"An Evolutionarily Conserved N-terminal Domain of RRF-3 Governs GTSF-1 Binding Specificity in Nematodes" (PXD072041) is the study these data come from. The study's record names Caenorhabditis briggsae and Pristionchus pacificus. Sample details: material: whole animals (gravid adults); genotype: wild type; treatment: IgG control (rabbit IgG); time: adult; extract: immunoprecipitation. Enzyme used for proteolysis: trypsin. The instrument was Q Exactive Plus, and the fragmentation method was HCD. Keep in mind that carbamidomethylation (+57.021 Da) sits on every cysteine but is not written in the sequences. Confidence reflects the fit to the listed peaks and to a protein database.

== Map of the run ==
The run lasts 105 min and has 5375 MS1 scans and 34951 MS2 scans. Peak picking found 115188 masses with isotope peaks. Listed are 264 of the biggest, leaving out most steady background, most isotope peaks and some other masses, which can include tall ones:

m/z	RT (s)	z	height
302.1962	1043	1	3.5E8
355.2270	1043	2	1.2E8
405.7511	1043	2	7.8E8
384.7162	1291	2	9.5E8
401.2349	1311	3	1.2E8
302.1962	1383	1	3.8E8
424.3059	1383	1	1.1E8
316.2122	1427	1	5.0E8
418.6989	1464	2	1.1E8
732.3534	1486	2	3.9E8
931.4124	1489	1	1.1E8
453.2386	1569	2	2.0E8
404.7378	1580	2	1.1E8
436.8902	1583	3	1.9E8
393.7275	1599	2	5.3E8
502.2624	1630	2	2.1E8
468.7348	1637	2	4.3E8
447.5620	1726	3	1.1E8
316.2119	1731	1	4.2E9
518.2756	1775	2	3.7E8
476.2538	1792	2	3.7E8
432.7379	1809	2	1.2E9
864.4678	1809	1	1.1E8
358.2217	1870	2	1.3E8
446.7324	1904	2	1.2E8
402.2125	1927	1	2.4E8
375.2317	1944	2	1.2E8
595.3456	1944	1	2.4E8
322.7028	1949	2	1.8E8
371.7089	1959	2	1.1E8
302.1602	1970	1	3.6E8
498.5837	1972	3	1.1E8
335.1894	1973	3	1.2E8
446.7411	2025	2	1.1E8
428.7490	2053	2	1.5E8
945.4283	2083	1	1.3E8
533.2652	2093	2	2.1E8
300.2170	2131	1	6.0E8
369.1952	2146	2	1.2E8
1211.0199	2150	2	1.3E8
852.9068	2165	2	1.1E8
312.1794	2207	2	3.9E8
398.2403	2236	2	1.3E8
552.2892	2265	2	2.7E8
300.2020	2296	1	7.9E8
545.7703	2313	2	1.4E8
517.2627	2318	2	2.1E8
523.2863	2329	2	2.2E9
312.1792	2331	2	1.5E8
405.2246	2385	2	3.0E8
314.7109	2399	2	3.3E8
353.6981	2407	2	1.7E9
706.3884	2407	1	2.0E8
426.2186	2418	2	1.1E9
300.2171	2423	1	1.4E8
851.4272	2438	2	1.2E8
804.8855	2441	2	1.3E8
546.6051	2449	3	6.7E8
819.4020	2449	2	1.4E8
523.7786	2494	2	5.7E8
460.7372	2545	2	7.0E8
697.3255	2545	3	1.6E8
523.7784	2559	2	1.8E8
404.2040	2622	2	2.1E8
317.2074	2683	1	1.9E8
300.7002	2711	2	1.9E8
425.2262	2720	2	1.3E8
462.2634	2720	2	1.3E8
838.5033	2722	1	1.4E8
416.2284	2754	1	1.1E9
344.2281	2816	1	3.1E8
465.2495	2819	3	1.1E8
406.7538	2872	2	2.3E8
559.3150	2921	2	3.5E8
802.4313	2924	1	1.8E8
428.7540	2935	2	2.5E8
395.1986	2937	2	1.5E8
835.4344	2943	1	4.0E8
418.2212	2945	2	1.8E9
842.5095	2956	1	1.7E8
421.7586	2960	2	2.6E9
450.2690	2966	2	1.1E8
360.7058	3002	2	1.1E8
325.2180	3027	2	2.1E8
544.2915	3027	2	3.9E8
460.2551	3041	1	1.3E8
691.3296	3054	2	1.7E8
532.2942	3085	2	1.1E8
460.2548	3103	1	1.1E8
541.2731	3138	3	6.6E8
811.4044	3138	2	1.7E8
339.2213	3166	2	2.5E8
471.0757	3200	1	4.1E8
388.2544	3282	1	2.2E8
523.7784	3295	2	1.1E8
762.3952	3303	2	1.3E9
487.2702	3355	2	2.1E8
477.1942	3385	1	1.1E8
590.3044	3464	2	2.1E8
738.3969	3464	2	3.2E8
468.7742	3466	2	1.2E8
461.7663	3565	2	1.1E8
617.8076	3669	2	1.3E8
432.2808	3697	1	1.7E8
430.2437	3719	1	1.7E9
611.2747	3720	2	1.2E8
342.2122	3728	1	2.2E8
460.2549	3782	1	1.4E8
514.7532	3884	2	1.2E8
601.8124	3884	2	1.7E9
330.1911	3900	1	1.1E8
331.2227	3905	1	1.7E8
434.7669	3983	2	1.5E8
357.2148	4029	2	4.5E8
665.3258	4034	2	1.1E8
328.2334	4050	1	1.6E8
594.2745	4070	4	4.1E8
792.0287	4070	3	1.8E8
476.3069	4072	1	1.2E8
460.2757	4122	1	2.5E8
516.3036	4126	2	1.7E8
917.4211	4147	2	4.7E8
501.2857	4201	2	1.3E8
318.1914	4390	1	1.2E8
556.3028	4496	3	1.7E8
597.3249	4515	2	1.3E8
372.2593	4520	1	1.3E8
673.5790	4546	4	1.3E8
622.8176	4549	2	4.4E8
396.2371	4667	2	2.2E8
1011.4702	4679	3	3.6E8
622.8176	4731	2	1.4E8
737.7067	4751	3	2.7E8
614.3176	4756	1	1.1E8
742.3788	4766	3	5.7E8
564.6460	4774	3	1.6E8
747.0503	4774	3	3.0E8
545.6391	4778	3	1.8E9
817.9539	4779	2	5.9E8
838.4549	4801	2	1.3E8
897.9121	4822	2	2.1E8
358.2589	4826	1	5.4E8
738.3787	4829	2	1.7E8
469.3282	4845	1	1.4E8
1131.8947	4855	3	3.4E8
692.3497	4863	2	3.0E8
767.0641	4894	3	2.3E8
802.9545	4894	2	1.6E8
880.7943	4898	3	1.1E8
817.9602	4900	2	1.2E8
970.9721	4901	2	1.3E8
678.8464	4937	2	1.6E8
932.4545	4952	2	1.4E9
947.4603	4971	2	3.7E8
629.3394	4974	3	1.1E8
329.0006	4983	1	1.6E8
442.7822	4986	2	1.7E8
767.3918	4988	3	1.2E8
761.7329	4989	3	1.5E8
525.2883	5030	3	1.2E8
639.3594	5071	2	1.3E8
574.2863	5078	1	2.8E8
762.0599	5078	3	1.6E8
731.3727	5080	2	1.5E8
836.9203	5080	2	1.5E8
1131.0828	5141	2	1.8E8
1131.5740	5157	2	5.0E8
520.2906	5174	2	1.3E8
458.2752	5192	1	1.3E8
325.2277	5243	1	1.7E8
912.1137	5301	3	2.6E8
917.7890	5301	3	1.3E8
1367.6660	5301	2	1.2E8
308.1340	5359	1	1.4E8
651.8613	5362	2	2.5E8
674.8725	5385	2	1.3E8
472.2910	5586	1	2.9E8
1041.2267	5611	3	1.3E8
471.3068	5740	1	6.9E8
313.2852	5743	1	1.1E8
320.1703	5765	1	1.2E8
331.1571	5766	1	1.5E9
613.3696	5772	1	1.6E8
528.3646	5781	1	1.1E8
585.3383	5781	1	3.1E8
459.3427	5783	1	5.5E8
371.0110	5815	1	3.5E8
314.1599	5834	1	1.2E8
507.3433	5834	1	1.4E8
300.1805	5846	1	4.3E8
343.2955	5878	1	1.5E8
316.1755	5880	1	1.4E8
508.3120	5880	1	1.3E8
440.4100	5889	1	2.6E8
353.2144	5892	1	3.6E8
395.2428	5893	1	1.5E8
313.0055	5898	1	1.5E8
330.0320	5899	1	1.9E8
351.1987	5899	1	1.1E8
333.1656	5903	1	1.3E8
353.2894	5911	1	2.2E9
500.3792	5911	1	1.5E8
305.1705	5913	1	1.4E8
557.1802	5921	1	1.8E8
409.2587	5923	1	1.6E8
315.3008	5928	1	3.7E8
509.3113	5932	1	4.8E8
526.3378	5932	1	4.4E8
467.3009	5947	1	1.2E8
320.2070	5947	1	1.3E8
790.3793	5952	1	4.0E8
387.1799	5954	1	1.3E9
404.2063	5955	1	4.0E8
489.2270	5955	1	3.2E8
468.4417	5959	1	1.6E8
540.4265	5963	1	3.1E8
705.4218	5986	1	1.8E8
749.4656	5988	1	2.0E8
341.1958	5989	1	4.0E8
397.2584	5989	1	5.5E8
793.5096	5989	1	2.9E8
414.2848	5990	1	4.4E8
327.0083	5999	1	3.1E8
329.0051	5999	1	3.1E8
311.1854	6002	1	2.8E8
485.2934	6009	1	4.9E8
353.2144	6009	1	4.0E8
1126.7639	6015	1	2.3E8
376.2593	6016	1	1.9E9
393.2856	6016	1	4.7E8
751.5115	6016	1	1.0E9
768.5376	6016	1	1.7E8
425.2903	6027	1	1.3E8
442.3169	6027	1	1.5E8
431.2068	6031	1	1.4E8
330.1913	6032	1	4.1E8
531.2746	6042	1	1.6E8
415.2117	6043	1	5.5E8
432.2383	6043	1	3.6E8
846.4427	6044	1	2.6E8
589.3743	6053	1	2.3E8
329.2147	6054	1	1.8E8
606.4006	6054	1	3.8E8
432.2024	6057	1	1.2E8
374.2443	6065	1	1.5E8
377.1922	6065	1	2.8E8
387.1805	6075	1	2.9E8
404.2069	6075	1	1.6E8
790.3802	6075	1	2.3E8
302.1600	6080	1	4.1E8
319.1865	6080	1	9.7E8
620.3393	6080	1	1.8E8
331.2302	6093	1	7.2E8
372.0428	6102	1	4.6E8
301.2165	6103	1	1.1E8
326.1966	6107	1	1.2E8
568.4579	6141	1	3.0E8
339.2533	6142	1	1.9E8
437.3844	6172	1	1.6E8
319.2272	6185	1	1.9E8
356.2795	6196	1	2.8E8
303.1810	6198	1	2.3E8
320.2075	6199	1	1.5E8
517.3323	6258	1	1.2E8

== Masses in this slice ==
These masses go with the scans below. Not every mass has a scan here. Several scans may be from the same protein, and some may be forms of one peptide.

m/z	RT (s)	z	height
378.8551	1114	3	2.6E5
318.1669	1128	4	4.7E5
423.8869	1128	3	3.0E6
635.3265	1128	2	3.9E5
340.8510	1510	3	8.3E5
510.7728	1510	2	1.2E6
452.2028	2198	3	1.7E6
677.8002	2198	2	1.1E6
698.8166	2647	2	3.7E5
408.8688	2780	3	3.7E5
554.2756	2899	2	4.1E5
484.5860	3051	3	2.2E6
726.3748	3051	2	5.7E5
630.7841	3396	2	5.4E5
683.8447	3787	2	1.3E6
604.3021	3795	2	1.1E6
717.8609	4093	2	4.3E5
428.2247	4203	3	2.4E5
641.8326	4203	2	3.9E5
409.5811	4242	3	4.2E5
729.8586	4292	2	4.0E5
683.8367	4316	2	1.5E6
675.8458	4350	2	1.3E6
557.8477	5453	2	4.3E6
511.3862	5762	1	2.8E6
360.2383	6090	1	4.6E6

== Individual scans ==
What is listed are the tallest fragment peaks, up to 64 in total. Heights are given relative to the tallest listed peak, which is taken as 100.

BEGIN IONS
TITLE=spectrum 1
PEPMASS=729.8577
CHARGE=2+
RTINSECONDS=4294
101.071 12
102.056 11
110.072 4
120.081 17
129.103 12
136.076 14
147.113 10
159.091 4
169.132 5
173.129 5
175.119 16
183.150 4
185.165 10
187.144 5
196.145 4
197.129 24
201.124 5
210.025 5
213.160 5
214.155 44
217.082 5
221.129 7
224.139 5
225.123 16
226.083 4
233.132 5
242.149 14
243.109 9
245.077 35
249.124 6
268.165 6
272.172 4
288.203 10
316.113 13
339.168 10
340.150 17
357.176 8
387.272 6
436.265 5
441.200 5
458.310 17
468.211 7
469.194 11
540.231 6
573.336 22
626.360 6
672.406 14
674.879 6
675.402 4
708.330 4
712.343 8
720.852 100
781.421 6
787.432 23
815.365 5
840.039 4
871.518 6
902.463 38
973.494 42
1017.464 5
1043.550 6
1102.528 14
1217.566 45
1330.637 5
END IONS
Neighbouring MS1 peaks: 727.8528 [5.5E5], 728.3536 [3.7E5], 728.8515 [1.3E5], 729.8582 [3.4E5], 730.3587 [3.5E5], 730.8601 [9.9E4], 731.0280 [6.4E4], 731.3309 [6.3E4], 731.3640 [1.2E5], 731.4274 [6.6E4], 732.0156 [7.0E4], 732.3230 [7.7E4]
Ranked matches: {"QLDEADDVDAVIR": 0.99}
Interpreted peaks: 101.071 a1, 102.056 imm. E, 175.119 y1, 185.165 int(VI-CO), 213.160 int(VI), 214.155 a2, 217.082 int(DE-CO), 224.139 b2-H2O, 225.123 b2-NH3, 242.149 b2, 245.077 int(DE), 288.203 y2, 316.113 int(DEA), 339.168 b3-H2O, 340.150 b3-NH3, 357.176 b3, 387.272 y3, 458.310 y4, 468.211 b4-H2O, 469.194 b4-NH3, 540.231 b5-NH3, 573.336 y5, 672.406 y6, 720.852 p-H2O^2+, 787.432 y7, 902.463 y8, 973.494 y9, 1102.528 y10, 1217.566 y11, 1330.637 y12

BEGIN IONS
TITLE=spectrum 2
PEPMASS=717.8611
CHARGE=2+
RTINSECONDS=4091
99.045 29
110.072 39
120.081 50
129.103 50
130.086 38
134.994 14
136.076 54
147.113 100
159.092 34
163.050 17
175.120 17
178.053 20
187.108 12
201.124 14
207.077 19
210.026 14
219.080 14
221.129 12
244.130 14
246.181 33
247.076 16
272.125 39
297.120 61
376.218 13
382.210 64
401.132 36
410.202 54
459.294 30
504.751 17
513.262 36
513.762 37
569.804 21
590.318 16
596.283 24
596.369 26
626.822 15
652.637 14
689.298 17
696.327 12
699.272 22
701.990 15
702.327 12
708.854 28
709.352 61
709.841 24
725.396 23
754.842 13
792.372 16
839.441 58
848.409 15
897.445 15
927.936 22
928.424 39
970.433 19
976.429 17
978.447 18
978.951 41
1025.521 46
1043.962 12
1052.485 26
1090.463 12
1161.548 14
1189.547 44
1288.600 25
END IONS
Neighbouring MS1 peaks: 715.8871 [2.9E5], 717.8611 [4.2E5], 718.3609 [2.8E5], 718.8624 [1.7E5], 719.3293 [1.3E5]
Ranked matches: {"(pyro)-QAGGLWNEHGGVVK": 0.99}
Interpreted peaks: 110.072 imm. H, 129.103 y1-H2O, 130.086 y1-NH3, 147.113 y1, 159.092 imm. W, 246.181 y2, 297.120 b4, 382.210 a5, 410.202 b5, 459.294 y5, 504.751 y9-NH3^2+, 513.262 y9^2+, 513.762 y9^2+ M+1, 569.804 y10^2+, 596.283 b6, 626.822 y12^2+, 708.854 p-H2O^2+, 709.352 p-NH3^2+, 725.396 y7, 839.441 y8, 976.429 b9, 1025.521 y9, 1090.463 b11, 1161.548 a12, 1189.547 b12, 1288.600 b13

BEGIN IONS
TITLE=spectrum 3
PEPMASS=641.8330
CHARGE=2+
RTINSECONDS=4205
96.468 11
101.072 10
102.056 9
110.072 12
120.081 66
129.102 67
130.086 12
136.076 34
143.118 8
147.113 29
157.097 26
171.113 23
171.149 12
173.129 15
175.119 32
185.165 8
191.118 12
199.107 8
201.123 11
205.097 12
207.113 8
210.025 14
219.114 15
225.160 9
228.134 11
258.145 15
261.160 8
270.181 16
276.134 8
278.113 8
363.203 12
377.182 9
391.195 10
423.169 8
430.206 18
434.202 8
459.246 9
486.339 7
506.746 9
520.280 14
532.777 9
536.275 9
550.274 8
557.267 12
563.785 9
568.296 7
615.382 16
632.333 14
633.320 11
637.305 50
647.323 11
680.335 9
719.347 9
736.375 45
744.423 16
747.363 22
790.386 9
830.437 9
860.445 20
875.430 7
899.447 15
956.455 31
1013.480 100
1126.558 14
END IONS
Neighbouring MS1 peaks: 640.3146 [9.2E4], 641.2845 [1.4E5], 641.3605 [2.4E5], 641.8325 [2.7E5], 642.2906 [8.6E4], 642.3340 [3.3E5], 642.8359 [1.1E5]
Ranked matches: {"GVIGGYVSNFNR": 0.99}
Interpreted peaks: 120.081 imm. F, 129.102 a2, 136.076 imm. Y, 143.118 int(IG-CO), 157.097 b2, 171.113 int(IG), 175.119 y1, 228.134 int(IGG), 270.181 b3, 278.113 int(GGY), 377.182 int(GGYV), 391.195 int(IGGY), 550.274 y4, 563.785 y10^2+, 633.320 p-NH3^2+, 637.305 y5, 719.347 y6-NH3, 736.375 y6, 956.455 y8, 1013.480 y9, 1126.558 y10

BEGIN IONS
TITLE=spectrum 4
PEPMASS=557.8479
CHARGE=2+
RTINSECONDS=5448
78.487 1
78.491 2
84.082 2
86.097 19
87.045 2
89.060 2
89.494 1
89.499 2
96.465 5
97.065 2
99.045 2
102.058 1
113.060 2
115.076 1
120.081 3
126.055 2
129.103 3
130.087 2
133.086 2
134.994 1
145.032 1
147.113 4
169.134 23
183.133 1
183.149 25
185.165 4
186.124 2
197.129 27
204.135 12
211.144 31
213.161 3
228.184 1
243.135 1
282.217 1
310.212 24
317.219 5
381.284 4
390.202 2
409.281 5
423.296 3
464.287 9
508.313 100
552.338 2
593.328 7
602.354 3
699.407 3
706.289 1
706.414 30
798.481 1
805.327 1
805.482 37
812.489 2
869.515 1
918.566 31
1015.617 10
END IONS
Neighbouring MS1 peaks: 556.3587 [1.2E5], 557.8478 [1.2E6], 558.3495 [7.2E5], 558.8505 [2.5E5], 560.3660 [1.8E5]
Ranked matches: {"VPLVLEFLGK": 0.99}
Interpreted peaks: 84.082 imm. K-NH3, 86.097 imm. L/I, 120.081 imm. F, 129.103 y1-H2O, 130.087 y1-NH3, 147.113 y1, 169.134 a2, 183.149 int(PL-CO), 185.165 int(LV-CO), 186.124 y2-H2O, 197.129 b2, 204.135 y2, 211.144 int(PL), 213.161 int(LV), 243.135 int(LE), 282.217 a3, 310.212 b3, 317.219 y3, 381.284 a4, 390.202 int(LEF), 409.281 b4, 423.296 int(PLVL), 464.287 y4, 508.313 y9^2+, 552.338 int(PLVLE), 593.328 y5, 699.407 int(PLVLEF), 706.414 y6, 798.481 b7, 805.482 y7, 918.566 y8, 1015.617 y9

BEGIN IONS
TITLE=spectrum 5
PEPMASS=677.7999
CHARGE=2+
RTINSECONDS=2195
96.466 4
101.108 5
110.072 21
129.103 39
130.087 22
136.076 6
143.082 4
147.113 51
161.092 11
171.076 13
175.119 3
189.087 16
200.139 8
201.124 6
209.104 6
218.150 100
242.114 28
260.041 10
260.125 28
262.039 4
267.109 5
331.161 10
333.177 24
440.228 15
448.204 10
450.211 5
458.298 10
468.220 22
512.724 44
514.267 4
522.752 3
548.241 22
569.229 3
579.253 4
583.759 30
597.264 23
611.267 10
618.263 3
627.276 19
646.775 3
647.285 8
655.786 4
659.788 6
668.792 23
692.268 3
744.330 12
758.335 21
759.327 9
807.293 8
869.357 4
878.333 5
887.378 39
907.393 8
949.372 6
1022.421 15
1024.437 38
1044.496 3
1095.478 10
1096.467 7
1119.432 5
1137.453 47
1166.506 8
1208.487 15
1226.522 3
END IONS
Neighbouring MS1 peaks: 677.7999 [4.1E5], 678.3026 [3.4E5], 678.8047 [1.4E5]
Ranked matches: {"TSAAHEFYDDAK": 0.99}
Interpreted peaks: 101.108 imm. K, 110.072 imm. H, 129.103 y1-H2O, 130.087 y1-NH3, 136.076 imm. Y, 143.082 int(AA), 147.113 y1, 161.092 a2, 171.076 b2-H2O, 189.087 b2, 200.139 y2-H2O, 201.124 y2-NH3, 209.104 int(AH), 218.150 y2, 242.114 b3-H2O, 260.125 b3, 267.109 int(HE), 331.161 b4, 333.177 y3, 440.228 a5, 448.204 y4, 450.211 b5-H2O, 468.220 b5, 512.724 y8^2+, 548.241 y9^2+, 569.229 b10^2+, 579.253 b6-H2O, 583.759 y10^2+, 597.264 b6, 611.267 y5, 627.276 y11^2+, 668.792 p-H2O^2+, 744.330 b7, 758.335 y6, 887.378 y7, 907.393 b8, 1022.421 b9, 1024.437 y8, 1095.478 y9, 1119.432 b10-H2O, 1137.453 b10, 1166.506 y10, 1208.487 b11

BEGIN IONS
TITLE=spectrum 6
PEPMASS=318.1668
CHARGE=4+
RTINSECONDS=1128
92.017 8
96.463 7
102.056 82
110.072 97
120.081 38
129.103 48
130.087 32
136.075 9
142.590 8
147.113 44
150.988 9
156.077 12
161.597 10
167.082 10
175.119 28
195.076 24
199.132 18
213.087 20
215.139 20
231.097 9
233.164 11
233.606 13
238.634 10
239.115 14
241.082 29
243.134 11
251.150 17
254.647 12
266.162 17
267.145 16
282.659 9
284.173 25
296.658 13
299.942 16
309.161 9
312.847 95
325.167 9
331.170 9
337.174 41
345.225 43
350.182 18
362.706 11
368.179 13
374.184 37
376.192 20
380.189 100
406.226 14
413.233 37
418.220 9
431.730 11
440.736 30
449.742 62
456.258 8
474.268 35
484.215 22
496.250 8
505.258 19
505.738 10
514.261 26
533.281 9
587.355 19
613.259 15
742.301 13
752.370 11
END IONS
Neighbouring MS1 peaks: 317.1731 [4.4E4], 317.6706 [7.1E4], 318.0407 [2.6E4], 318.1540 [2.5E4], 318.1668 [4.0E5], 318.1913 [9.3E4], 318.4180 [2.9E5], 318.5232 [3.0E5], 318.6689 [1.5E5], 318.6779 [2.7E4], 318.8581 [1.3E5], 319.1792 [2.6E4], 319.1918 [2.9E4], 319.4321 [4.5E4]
Ranked matches: {"IEESREELHK": 0.99}
Interpreted peaks: 102.056 imm. E, 110.072 imm. H, 129.103 y1-H2O, 130.087 y1-NH3, 142.590 y2^2+, 147.113 y1, 199.132 y3^2+, 215.139 a2, 243.134 b2, 254.647 y4-H2O^2+, 266.162 y2-H2O, 267.145 y2-NH3, 284.173 y2, 406.226 y6^2+, 440.736 y7-H2O^2+, 449.742 y7^2+, 505.258 y8-H2O^2+, 514.261 y8^2+

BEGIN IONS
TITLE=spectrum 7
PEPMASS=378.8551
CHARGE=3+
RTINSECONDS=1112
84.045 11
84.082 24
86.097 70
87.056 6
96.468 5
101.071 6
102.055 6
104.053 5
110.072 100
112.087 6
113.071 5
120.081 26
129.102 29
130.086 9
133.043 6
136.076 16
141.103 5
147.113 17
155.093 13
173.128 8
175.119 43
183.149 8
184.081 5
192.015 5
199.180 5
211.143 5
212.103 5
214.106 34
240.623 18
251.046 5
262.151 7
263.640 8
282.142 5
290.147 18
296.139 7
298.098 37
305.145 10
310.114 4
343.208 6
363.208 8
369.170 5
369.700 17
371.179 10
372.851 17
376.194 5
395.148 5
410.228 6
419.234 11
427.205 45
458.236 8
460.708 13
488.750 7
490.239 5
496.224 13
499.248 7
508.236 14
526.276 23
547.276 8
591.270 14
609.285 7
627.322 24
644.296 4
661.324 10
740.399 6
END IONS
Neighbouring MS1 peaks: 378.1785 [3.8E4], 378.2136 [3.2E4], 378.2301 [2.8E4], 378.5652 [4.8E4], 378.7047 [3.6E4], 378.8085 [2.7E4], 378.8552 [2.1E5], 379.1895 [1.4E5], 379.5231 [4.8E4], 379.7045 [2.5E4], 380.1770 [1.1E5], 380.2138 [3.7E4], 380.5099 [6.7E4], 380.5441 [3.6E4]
Ranked matches: {"HCPLTVHDR": 0.99}
Interpreted peaks: 86.097 imm. L/I, 110.072 imm. H, 112.087 imm. R-NH3, 133.043 imm. C(cam), 175.119 y1, 183.149 int(PL-CO), 211.143 int(PL), 214.106 y3^2+, 263.640 y4^2+, 290.147 y2, 296.139 b5-H2O^2+, 298.098 b2, 305.145 b5^2+, 372.851 p-H2O^3+, 395.148 b3, 410.228 y7-H2O^2+, 419.234 y7^2+, 427.205 y3, 490.239 y8-H2O^2+, 499.248 y8^2+, 508.236 b4, 526.276 y4, 591.270 b5-H2O, 609.285 b5, 627.322 y5, 740.399 y6

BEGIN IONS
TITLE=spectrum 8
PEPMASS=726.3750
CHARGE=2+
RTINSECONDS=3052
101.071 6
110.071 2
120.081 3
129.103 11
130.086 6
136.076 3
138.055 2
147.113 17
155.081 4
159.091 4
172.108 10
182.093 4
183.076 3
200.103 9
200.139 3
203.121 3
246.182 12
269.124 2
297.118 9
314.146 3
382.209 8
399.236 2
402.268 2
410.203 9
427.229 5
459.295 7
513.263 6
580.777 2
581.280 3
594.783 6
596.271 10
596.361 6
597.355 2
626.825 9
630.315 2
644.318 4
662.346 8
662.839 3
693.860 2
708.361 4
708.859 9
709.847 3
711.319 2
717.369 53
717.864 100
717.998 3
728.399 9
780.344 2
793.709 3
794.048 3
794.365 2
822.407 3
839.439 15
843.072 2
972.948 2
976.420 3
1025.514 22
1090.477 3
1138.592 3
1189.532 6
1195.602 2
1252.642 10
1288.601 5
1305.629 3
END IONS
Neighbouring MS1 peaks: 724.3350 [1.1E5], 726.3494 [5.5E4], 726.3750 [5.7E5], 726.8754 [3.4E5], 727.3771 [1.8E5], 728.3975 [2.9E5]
Relative to scan 2, this peptide measures about 17.03 Da heavier. Shared peaks include that scan's y1, y2, y5, y8, y9, y9^2+ and y12^2+. Shifted by that mass: that scan's b4 to 314.146, b5 to 427.229, b13 to 1305.629.
Ranked matches: {"QAGGLWNEHGGVVK": 0.99}
Interpreted peaks: 101.071 a1, 110.071 imm. H, 129.103 y1-H2O, 130.086 y1-NH3, 147.113 y1, 159.091 imm. W, 172.108 a2, 182.093 b2-H2O, 183.076 b2-NH3, 200.103 b2, 246.182 y2, 297.118 b4-NH3, 314.146 b4, 399.236 a5, 402.268 y4, 410.203 b5-NH3, 427.229 b5, 459.295 y5, 513.263 y9^2+, 594.783 b12-H2O^2+, 596.361 y6, 626.825 y12^2+, 644.318 b13-H2O^2+, 662.346 y13^2+, 708.361 y7-NH3, 717.369 p-H2O^2+, 717.864 p-NH3^2+, 822.407 y8-NH3, 839.439 y8, 976.420 b9-NH3, 1025.514 y9, 1090.477 b11-NH3, 1138.592 y10, 1189.532 b12-NH3, 1195.602 y11, 1252.642 y12, 1288.601 b13-NH3, 1305.629 b13

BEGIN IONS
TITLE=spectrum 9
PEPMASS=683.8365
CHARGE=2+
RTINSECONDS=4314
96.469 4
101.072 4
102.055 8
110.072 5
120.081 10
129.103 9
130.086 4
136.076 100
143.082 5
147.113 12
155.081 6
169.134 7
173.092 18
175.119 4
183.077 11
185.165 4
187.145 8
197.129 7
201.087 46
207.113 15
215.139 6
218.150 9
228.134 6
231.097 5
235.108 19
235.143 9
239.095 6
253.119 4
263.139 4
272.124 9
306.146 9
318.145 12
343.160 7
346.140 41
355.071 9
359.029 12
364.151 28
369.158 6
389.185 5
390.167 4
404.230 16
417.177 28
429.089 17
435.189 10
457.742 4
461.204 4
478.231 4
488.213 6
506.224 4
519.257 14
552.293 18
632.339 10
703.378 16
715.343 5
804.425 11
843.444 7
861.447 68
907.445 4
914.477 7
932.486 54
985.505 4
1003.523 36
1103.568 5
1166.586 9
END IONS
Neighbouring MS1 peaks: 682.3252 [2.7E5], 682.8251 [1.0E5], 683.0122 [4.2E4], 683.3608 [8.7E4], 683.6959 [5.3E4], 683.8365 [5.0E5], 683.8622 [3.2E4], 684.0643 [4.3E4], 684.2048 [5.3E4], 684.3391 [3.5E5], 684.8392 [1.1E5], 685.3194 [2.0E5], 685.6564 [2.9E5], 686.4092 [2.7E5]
Ranked matches: {"EAYAAGTAIDWAK": 0.99}
Interpreted peaks: 102.055 a1, 129.103 y1-H2O, 130.086 y1-NH3, 136.076 imm. Y, 143.082 int(AA), 147.113 y1, 173.092 a2, 183.077 b2-H2O, 201.087 b2, 207.113 int(AY-CO), 218.150 y2, 235.108 int(AY), 306.146 int(AYA), 346.140 b3-H2O, 364.151 b3, 404.230 y3, 417.177 b4-H2O, 435.189 b4, 457.742 y9-H2O^2+, 478.231 a5, 488.213 b5-H2O, 506.224 b5, 519.257 y4, 632.339 y5, 703.378 y6, 804.425 y7, 843.444 y8-H2O, 861.447 y8, 914.477 y9-H2O, 932.486 y9, 985.505 y10-H2O, 1003.523 y10, 1166.586 y11

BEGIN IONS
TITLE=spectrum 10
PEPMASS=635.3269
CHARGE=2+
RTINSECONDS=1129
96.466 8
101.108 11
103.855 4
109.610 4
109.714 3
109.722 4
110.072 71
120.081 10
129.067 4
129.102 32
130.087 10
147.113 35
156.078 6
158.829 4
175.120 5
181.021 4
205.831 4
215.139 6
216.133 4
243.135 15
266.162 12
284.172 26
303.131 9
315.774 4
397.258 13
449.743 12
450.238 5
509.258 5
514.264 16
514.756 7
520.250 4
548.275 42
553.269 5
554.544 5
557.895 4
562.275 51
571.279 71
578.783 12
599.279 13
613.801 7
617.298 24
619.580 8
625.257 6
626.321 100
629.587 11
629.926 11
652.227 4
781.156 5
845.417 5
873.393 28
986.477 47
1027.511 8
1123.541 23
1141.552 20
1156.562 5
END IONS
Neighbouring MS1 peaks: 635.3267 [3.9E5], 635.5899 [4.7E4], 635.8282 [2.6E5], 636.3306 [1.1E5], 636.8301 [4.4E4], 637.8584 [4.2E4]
Same neutral mass as scan 6, at another charge and at about the same time. Recurring here: scan 6's b2, y1, y2, y7^2+ and y8^2+.
Ranked matches: {"IEESREELHK": 0.99}
Interpreted peaks: 101.108 imm. K, 110.072 imm. H, 129.102 y1-H2O, 130.087 y1-NH3, 147.113 y1, 215.139 a2, 243.135 b2, 266.162 y2-H2O, 284.172 y2, 397.258 y3, 449.743 y7^2+, 514.264 y8^2+, 553.269 b9-H2O^2+, 562.275 b9^2+, 578.783 y9^2+, 626.321 p-H2O^2+, 873.393 b7, 986.477 b8, 1027.511 y8, 1123.541 b9, 1156.562 y9

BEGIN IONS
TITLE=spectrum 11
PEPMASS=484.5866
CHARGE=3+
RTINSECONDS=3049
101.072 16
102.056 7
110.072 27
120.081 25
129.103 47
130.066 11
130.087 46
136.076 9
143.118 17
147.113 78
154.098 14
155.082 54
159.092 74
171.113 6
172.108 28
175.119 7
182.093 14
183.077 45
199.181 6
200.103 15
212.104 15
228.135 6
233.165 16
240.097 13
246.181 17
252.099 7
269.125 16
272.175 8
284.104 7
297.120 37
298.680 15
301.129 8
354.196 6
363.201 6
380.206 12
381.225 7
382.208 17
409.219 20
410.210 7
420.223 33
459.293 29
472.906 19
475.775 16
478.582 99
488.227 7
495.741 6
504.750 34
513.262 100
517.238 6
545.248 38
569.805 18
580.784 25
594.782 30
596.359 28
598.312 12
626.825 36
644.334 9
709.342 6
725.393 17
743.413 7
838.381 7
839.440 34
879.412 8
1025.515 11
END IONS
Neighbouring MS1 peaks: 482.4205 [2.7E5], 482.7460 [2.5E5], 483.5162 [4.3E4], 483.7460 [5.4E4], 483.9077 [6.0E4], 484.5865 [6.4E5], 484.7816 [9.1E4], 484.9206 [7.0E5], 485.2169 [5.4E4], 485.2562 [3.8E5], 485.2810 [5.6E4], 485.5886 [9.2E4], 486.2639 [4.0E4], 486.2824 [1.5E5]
The same neutral mass as scan 8, at another charge and at about the same time. Recurring here: scan 8's b2, y1, y2, y5, y8, y9, y9^2+ and y12^2+.
Ranked matches: {"QAGGLWNEHGGVVK": 0.99}
Interpreted peaks: 101.072 a1, 102.056 imm. E, 110.072 imm. H, 129.103 y1-H2O, 130.087 y1-NH3, 143.118 int(GL-CO), 147.113 y1, 159.092 imm. W, 171.113 int(GL), 172.108 a2, 182.093 b2-H2O, 183.077 b2-NH3, 200.103 b2, 228.135 int(GGL), 240.097 b3-NH3, 246.181 y2, 297.120 b4-NH3, 298.680 y6^2+, 301.129 int(WN), 354.196 y7-H2O^2+, 363.201 y7^2+, 409.219 b5-H2O, 420.223 y8^2+, 459.293 y5, 478.582 p-H2O^3+, 488.227 b9-H2O^2+, 504.750 y9-NH3^2+, 513.262 y9^2+, 545.248 b11-H2O^2+, 569.805 y10^2+, 594.782 b12-H2O^2+, 598.312 y11^2+, 626.825 y12^2+, 709.342 b7-H2O, 725.393 y7, 838.381 b8-H2O, 839.440 y8, 1025.515 y9

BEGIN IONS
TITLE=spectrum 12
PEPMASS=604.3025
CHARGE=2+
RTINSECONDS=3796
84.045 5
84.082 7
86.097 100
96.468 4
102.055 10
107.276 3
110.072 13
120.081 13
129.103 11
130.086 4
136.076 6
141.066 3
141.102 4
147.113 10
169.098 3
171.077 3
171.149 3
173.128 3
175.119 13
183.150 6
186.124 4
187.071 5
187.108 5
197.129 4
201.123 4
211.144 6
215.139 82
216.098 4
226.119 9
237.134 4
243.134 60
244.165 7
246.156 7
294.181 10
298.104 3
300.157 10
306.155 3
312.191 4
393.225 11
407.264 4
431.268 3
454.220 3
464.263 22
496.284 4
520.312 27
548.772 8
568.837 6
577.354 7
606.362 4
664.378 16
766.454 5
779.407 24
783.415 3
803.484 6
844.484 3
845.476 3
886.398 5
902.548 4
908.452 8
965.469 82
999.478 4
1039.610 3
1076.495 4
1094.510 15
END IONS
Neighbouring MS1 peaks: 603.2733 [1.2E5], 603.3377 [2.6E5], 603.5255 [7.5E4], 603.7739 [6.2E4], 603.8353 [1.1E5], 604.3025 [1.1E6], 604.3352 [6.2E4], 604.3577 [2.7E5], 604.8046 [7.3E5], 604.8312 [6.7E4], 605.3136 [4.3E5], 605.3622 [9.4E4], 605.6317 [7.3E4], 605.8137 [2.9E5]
Ranked matches: {"LEGEDSIAFAR": 0.99}
Interpreted peaks: 84.045 imm. E-H2O, 86.097 imm. L/I, 102.055 imm. E, 120.081 imm. F, 173.128 int(SI-CO), 175.119 y1, 187.071 int(EG), 201.123 int(SI), 215.139 a2, 243.134 b2, 246.156 y2, 300.157 b3, 393.225 y3, 464.263 y4, 664.378 y6, 779.407 y7, 908.452 y8, 965.469 y9, 1076.495 y10-H2O, 1094.510 y10

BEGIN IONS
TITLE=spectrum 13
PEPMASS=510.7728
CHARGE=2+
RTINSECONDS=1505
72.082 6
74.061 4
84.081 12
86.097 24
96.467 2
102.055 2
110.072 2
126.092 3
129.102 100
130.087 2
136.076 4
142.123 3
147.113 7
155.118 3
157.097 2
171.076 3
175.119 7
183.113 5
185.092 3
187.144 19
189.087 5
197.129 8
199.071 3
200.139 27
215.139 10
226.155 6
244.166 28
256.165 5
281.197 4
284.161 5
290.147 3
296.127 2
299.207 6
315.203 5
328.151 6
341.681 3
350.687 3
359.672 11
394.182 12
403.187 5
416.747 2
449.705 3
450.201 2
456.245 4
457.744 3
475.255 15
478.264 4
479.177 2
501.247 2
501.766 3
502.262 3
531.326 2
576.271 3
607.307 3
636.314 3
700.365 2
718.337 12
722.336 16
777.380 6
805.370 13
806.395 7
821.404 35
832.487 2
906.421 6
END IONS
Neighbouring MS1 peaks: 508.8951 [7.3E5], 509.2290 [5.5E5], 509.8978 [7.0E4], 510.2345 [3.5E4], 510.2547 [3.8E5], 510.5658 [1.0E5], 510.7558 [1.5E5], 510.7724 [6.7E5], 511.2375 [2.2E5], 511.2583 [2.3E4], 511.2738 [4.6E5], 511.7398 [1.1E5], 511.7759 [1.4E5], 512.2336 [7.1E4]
Ranked matches: {"AKVDEYAPK": 0.99}
Interpreted peaks: 72.082 imm. V, 84.081 imm. K-NH3, 102.055 imm. E, 129.102 y1-H2O, 130.087 y1-NH3, 136.076 imm. Y, 147.113 y1, 183.113 b2-NH3, 200.139 b2, 226.155 y2-H2O, 244.166 y2, 281.197 b3-H2O, 299.207 b3, 315.203 y3, 475.255 y8^2+, 478.264 y4, 479.177 int(DEYA), 501.766 p-H2O^2+, 502.262 p-NH3^2+, 607.307 y5, 722.336 y6, 777.380 b7, 821.404 y7

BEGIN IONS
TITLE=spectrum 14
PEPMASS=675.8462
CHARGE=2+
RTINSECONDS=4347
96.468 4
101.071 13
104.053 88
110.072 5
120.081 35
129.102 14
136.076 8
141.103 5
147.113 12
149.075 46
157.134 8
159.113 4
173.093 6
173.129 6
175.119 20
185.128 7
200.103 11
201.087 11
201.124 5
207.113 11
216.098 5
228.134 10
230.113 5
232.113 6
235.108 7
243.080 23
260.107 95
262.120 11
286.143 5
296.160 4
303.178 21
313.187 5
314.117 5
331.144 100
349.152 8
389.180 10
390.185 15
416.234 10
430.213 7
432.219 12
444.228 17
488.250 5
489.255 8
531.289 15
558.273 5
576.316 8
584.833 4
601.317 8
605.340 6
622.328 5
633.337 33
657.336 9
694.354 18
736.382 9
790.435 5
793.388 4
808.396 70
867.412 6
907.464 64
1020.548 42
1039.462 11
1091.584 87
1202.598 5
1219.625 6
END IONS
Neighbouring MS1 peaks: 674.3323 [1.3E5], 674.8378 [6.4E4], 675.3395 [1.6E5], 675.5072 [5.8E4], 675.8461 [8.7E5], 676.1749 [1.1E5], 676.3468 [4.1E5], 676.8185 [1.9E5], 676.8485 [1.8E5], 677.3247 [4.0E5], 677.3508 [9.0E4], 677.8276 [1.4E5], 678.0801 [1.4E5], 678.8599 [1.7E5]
Ranked matches: {"MQALVNYVEQR": 0.99}
Interpreted peaks: 101.071 imm. Q, 104.053 imm. M, 136.076 imm. Y, 157.134 int(AL-CO), 175.119 y1, 185.128 int(AL), 200.103 int(QA), 232.113 a2, 243.080 b2-NH3, 260.107 b2, 303.178 y2, 313.187 int(QAL), 314.117 b3-NH3, 331.144 b3, 416.234 a4, 432.219 y3, 444.228 b4, 531.289 y4, 601.317 y10-H2O^2+, 657.336 b6, 694.354 y5, 808.396 y6, 907.464 y7, 1020.548 y8, 1091.584 y9

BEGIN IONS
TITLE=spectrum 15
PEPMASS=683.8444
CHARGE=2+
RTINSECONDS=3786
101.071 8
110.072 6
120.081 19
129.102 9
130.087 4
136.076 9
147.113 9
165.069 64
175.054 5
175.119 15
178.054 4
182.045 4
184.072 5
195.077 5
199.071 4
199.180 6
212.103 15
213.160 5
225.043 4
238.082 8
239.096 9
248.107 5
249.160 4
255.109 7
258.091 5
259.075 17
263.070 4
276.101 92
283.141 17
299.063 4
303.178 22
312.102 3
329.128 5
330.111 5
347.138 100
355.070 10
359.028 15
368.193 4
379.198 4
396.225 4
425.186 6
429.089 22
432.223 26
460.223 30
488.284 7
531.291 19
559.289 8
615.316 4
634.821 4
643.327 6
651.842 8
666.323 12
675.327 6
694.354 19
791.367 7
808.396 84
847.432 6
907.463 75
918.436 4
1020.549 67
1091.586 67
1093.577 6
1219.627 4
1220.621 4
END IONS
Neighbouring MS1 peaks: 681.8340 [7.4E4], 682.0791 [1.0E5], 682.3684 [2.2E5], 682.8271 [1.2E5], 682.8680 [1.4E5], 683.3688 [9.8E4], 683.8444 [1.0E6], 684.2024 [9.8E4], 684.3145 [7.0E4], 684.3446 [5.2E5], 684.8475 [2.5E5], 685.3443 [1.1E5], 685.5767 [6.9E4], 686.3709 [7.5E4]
Compared with scan 14, the neutral mass is about 16.00 Da heavier. Recurring here: that scan's y2, y3, y4, y5, y6, y7, y8 and y9. Moved by the same mass: that scan's b2 to 276.101, b3 to 347.138, b4 to 460.223.
Ranked matches: {"M(ox)QALVNYVEQR": 0.99}
Interpreted peaks: 101.071 imm. Q, 136.076 imm. Y, 175.119 y1, 212.103 b2-CH4SO, 213.160 int(LV), 248.107 a2, 258.091 b2-H2O, 259.075 b2-NH3, 276.101 b2, 283.141 b3-CH4SO, 303.178 y2, 329.128 b3-H2O, 330.111 b3-NH3, 347.138 b3, 396.225 b4-CH4SO, 432.223 y3, 460.223 b4, 531.291 y4, 559.289 b5, 651.842 p-CH4SO^2+, 675.327 p-NH3^2+, 694.354 y5, 791.367 y6-NH3, 808.396 y6, 907.463 y7, 918.436 b8-NH3, 1020.549 y8, 1091.586 y9

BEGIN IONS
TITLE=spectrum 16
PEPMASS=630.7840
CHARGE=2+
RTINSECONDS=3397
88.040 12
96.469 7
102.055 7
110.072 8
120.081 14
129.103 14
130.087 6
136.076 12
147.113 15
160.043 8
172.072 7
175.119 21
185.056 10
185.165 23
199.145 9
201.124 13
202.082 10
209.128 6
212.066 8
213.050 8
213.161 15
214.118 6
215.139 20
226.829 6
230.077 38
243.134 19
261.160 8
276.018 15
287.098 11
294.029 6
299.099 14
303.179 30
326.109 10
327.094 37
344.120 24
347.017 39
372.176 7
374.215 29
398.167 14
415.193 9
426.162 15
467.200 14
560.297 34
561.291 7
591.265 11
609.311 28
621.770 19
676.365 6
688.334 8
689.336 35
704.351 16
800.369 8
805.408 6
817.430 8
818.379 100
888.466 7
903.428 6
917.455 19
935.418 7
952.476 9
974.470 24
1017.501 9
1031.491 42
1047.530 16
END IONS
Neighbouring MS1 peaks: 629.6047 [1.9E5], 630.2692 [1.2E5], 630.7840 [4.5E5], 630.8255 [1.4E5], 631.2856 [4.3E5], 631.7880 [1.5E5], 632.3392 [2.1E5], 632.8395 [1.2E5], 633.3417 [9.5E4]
Ranked matches: {"DNGGVEEWAGAR": 0.99}
Interpreted peaks: 88.040 a1, 102.055 imm. E, 172.072 int(NG), 175.119 y1, 202.082 a2, 212.066 b2-H2O, 213.050 b2-NH3, 214.118 int(GGV), 230.077 b2, 287.098 b3, 303.179 y3, 326.109 b4-H2O, 327.094 b4-NH3, 344.120 b4, 374.215 y4, 426.162 b5-NH3, 560.297 y5, 689.336 y6, 800.369 y7-H2O, 818.379 y7, 917.455 y8, 974.470 y9, 1031.491 y10

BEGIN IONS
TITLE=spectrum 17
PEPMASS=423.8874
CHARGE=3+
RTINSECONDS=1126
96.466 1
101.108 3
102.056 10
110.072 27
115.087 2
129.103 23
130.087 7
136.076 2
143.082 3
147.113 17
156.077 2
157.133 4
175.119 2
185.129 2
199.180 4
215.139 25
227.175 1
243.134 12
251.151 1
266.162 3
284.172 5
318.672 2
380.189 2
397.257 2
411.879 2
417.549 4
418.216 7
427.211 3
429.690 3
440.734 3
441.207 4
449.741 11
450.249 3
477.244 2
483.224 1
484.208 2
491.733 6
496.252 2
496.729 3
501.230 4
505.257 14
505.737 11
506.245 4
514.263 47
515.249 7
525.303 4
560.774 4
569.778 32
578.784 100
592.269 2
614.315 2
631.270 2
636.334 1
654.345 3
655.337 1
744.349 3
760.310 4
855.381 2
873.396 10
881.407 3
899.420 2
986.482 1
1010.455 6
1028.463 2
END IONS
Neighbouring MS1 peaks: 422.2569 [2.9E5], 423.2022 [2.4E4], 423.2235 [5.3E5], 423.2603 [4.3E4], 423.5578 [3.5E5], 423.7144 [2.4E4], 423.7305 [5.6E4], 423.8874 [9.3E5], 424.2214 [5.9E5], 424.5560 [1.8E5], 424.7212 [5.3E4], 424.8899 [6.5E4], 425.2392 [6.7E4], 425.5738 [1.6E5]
The same neutral mass as scan 10, at another charge and at about the same time. Recurring here: scan 10's b7, b8, y1, y2, y3, y7^2+, y8^2+ and y9^2+.
Ranked matches: {"IEESREELHK": 0.99}
Interpreted peaks: 101.108 imm. K, 102.056 imm. E, 110.072 imm. H, 129.103 y1-H2O, 130.087 y1-NH3, 147.113 y1, 215.139 a2, 243.134 b2, 251.151 int(LH), 266.162 y2-H2O, 284.172 y2, 397.257 y3, 440.734 y7-H2O^2+, 449.741 y7^2+, 505.257 y8-H2O^2+, 514.263 y8^2+, 569.778 y9-H2O^2+, 578.784 y9^2+, 655.337 y5, 744.349 b6, 855.381 b7-H2O, 873.396 b7, 986.482 b8

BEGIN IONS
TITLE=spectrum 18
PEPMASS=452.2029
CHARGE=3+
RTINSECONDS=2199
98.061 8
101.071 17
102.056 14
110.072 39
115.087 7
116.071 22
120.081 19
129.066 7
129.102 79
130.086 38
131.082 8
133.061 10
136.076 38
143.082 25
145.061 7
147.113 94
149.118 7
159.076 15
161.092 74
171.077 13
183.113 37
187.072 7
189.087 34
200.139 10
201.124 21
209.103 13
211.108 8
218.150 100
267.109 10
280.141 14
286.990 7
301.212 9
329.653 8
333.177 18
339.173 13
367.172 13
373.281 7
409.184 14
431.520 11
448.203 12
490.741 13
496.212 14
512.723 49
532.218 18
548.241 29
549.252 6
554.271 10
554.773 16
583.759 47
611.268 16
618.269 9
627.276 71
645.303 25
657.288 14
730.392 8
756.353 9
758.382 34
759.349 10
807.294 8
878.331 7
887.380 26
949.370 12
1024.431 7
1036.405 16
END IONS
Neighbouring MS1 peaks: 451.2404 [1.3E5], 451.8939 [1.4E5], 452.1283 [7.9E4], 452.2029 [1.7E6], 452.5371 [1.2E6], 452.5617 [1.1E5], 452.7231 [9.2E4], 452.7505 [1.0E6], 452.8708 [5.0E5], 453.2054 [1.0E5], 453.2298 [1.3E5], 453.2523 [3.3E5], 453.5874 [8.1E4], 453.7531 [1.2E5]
Same neutral mass as scan 5, at another charge and at about the same time. The peaks in common include that scan's y4, y5, y7, y8, y8^2+, y9^2+, y10^2+ and y11^2+.
Ranked matches: {"TSAAHEFYDDAK": 0.99}
Interpreted peaks: 102.056 imm. E, 110.072 imm. H, 115.087 int(AA-CO), 120.081 imm. F, 129.102 y1-H2O, 130.086 y1-NH3, 131.082 int(SA-CO), 136.076 imm. Y, 143.082 int(AA), 147.113 y1, 159.076 int(SA), 161.092 a2, 171.077 b2-H2O, 187.072 int(DA), 189.087 b2, 200.139 y2-H2O, 201.124 y2-NH3, 209.103 int(AH), 218.150 y2, 267.109 int(HE), 280.141 int(AAH), 333.177 y3, 367.172 int(SAAH), 409.184 int(AAHE), 448.203 y4, 512.723 y8^2+, 548.241 y9^2+, 583.759 y10^2+, 611.268 y5, 618.269 y11-H2O^2+, 627.276 y11^2+, 887.380 y7, 1024.431 y8

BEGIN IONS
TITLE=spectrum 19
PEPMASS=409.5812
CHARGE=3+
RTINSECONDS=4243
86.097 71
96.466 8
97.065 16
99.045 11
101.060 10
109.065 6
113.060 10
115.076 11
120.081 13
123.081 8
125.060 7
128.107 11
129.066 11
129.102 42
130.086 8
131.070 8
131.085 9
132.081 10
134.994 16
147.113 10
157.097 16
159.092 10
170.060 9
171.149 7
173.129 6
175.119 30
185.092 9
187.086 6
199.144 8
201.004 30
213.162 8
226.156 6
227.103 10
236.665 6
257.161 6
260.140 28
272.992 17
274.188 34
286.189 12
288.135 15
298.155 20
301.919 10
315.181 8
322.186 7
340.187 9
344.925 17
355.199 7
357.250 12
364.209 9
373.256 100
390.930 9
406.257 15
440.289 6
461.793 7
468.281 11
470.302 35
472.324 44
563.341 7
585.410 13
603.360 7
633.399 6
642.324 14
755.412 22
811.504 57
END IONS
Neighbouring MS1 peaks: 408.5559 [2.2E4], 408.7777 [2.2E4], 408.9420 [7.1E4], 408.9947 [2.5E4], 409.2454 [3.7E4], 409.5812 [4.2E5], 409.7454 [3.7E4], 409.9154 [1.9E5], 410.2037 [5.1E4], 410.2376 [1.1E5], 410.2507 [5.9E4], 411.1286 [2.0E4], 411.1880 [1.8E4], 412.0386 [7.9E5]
Ranked matches: {"TWKPELVVVR": 0.99}
Interpreted peaks: 86.097 imm. L/I, 159.092 imm. W, 171.149 int(VV-CO), 175.119 y1, 199.144 int(VV), 226.156 int(KP), 227.103 int(PE), 236.665 y4^2+, 257.161 y2-NH3, 260.140 a2, 274.188 y2, 288.135 b2, 315.181 int(WK), 340.187 int(PEL), 355.199 int(KPE), 373.256 y3, 406.257 y7^2+, 461.793 y8-NH3^2+, 468.281 int(KPEL), 470.302 y8^2+, 472.324 y4, 563.341 y9^2+, 585.410 y5, 642.324 b5, 755.412 b6, 811.504 y7

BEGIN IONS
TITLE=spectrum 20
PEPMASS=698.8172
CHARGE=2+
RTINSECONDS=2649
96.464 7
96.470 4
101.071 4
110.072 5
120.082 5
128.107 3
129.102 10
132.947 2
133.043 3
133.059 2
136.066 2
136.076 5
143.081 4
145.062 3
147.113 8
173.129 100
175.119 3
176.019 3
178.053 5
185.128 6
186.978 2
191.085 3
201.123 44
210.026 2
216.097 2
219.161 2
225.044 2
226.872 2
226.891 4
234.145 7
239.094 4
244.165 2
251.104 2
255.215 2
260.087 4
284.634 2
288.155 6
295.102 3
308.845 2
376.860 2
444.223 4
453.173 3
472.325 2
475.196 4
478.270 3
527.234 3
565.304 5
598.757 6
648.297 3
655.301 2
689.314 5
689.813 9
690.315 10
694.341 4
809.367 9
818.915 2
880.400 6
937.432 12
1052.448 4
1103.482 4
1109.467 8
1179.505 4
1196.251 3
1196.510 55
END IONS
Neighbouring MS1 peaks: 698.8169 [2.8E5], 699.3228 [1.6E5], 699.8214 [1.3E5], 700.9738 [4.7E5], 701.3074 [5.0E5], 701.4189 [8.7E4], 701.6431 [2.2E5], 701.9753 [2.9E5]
Ranked matches: {"TVSGDGADESMLSK": 0.99}
Interpreted peaks: 129.102 y1-H2O, 145.062 int(SG), 147.113 y1, 173.129 a2, 201.123 b2, 234.145 y2, 260.087 int(SGD), 288.155 b3, 478.270 y4, 565.304 y5, 598.757 y12^2+, 648.297 y13^2+, 689.813 p-H2O^2+, 690.315 p-H2O^2+ M+1, 694.341 y6, 809.367 y7, 880.400 y8, 937.432 y9, 1052.448 y10, 1109.467 y11, 1196.510 y12

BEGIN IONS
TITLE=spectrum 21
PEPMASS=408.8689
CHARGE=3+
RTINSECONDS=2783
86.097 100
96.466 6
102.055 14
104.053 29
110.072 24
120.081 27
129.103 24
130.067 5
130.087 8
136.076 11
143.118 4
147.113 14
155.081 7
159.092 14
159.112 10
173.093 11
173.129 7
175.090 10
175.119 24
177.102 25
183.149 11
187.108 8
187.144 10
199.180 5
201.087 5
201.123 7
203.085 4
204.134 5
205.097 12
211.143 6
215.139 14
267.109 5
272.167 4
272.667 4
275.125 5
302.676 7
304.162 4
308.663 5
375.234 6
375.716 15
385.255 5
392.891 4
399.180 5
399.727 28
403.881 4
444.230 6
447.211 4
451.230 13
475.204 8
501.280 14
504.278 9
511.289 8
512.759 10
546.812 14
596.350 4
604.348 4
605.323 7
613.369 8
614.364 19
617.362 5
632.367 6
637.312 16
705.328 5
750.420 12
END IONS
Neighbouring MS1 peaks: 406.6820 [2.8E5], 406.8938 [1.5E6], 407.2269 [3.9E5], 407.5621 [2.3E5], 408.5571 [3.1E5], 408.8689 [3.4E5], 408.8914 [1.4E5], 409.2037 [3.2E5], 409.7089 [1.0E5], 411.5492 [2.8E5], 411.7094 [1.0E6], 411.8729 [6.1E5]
Ranked matches: {"AEHHIWFER": 0.99}
Interpreted peaks: 86.097 imm. L/I, 102.055 imm. E, 110.072 imm. H, 120.081 imm. F, 159.092 imm. W, 173.093 a2, 175.119 y1, 201.087 b2, 304.162 y2, 444.230 y6^2+, 447.211 a4, 451.230 y3, 475.204 b4, 512.759 y7^2+, 637.312 y4

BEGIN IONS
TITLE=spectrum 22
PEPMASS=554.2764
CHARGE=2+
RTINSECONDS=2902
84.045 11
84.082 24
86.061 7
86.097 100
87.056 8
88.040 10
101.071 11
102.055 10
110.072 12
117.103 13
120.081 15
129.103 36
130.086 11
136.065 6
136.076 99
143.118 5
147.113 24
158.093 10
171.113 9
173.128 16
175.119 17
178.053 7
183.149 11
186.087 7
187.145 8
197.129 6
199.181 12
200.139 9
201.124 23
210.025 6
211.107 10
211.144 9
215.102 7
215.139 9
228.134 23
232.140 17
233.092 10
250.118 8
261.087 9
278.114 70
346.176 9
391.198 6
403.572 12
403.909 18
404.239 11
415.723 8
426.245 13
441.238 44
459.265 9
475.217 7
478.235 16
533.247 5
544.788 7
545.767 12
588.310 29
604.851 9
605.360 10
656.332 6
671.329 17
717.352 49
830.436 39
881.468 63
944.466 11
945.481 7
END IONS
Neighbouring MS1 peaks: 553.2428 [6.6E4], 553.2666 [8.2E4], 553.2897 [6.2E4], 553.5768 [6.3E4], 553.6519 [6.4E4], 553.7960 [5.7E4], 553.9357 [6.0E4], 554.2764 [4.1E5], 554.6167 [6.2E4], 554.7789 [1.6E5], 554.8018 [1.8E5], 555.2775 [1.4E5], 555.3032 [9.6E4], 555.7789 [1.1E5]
Ranked matches: {"YNIEEQVGR": 0.99}
Interpreted peaks: 84.045 imm. E-H2O, 86.097 imm. L/I, 87.056 imm. N, 101.071 imm. Q, 102.055 imm. E, 136.076 imm. Y, 158.093 y1-NH3, 175.119 y1, 200.139 int(NI-CO), 228.134 int(NI), 232.140 y2, 250.118 a2, 261.087 b2-NH3, 278.114 b2, 391.198 b3, 415.723 y7^2+, 459.265 y4, 545.767 p-NH3^2+, 588.310 y5, 717.352 y6, 830.436 y7

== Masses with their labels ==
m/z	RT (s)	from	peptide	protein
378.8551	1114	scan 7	HCPLTVHDR	Uncharacterized protein (A0A8R1Z881)
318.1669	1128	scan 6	IEESREELHK	arf-3
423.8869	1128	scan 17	IEESREELHK	arf-3
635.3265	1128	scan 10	IEESREELHK	arf-3
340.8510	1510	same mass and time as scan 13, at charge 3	AKVDEYAPK	Uncharacterized protein (A0A2A6CP70)
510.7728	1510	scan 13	AKVDEYAPK	Uncharacterized protein (A0A2A6CP70)
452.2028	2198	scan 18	TSAAHEFYDDAK	Uncharacterized protein (A0A2A6CP70)
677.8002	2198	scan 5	TSAAHEFYDDAK	Uncharacterized protein (A0A2A6CP70)
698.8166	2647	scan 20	TVSGDGADESMLSK	Uncharacterized protein (A0A8R1Z881)
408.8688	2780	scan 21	AEHHIWFER	Acl-5 (A0A2A6D0R1)
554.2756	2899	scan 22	YNIEEQVGR	Carboxypeptidase (A0A2A6BEJ3)
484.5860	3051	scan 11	QAGGLWNEHGGVVK	Uncharacterized protein (A0A2A6CP70)
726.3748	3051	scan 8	QAGGLWNEHGGVVK	Uncharacterized protein (A0A2A6CP70)
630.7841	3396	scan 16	DNGGVEEWAGAR	Uncharacterized protein (A0A2A6CP70)
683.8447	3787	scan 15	M(ox)QALVNYVEQR	Uncharacterized protein (A0A2A6CP70)
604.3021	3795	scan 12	LEGEDSIAFAR	Acl-5 (A0A2A6D0R1)
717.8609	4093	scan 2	(pyro)-QAGGLWNEHGGVVK	Uncharacterized protein (A0A2A6CP70)
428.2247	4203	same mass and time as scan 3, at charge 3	GVIGGYVSNFNR	Carboxypeptidase (A0A2A6BEJ3)
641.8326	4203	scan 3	GVIGGYVSNFNR	Carboxypeptidase (A0A2A6BEJ3)
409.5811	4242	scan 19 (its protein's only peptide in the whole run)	TWKPELVVVR	Arp2/3 complex 41 kDa subunit (A0A2A6CY92) (rests on one peptide)
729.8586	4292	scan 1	QLDEADDVDAVIR	Acl-5 (A0A2A6D0R1)
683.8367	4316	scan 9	EAYAAGTAIDWAK	Uncharacterized protein (A0A2A6CP70)
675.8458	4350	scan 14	MQALVNYVEQR	Uncharacterized protein (A0A2A6CP70)
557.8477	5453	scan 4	VPLVLEFLGK	Uncharacterized protein (A0A2A6CP70)
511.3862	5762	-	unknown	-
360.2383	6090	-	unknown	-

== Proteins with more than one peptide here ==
- Scans 1, 12 and 21: 3 peptides of Acl-5 (WBGene00108431, A0A2A6D0R1, Pristionchus pacificus). These scans cover residues 1378-1386, 1488-1498 and 1562-1574 of its 1596 residues.
- Scans 2, 4, 5, 8, 9, 11, 13, 14, 15, 16 and 18: 7 peptides of Uncharacterized protein (WBGene00117036, A0A2A6CP70, Pristionchus pacificus). These scans cover residues 81-92, 95-117, 151-175 and 195-215 of its 312 residues.
- Scans 3 and 22: 2 peptides of Carboxypeptidase (WBGene00090078, A0A2A6BEJ3, Pristionchus pacificus). These scans cover residues 2187-2198 and 3267-3275 of its 4457 residues.
- Scans 7 and 20: 2 peptides of Uncharacterized protein (WBGene00306033, A0A8R1Z881, Pristionchus pacificus). These scans cover residues 175-188 and 203-211 of its 489 residues.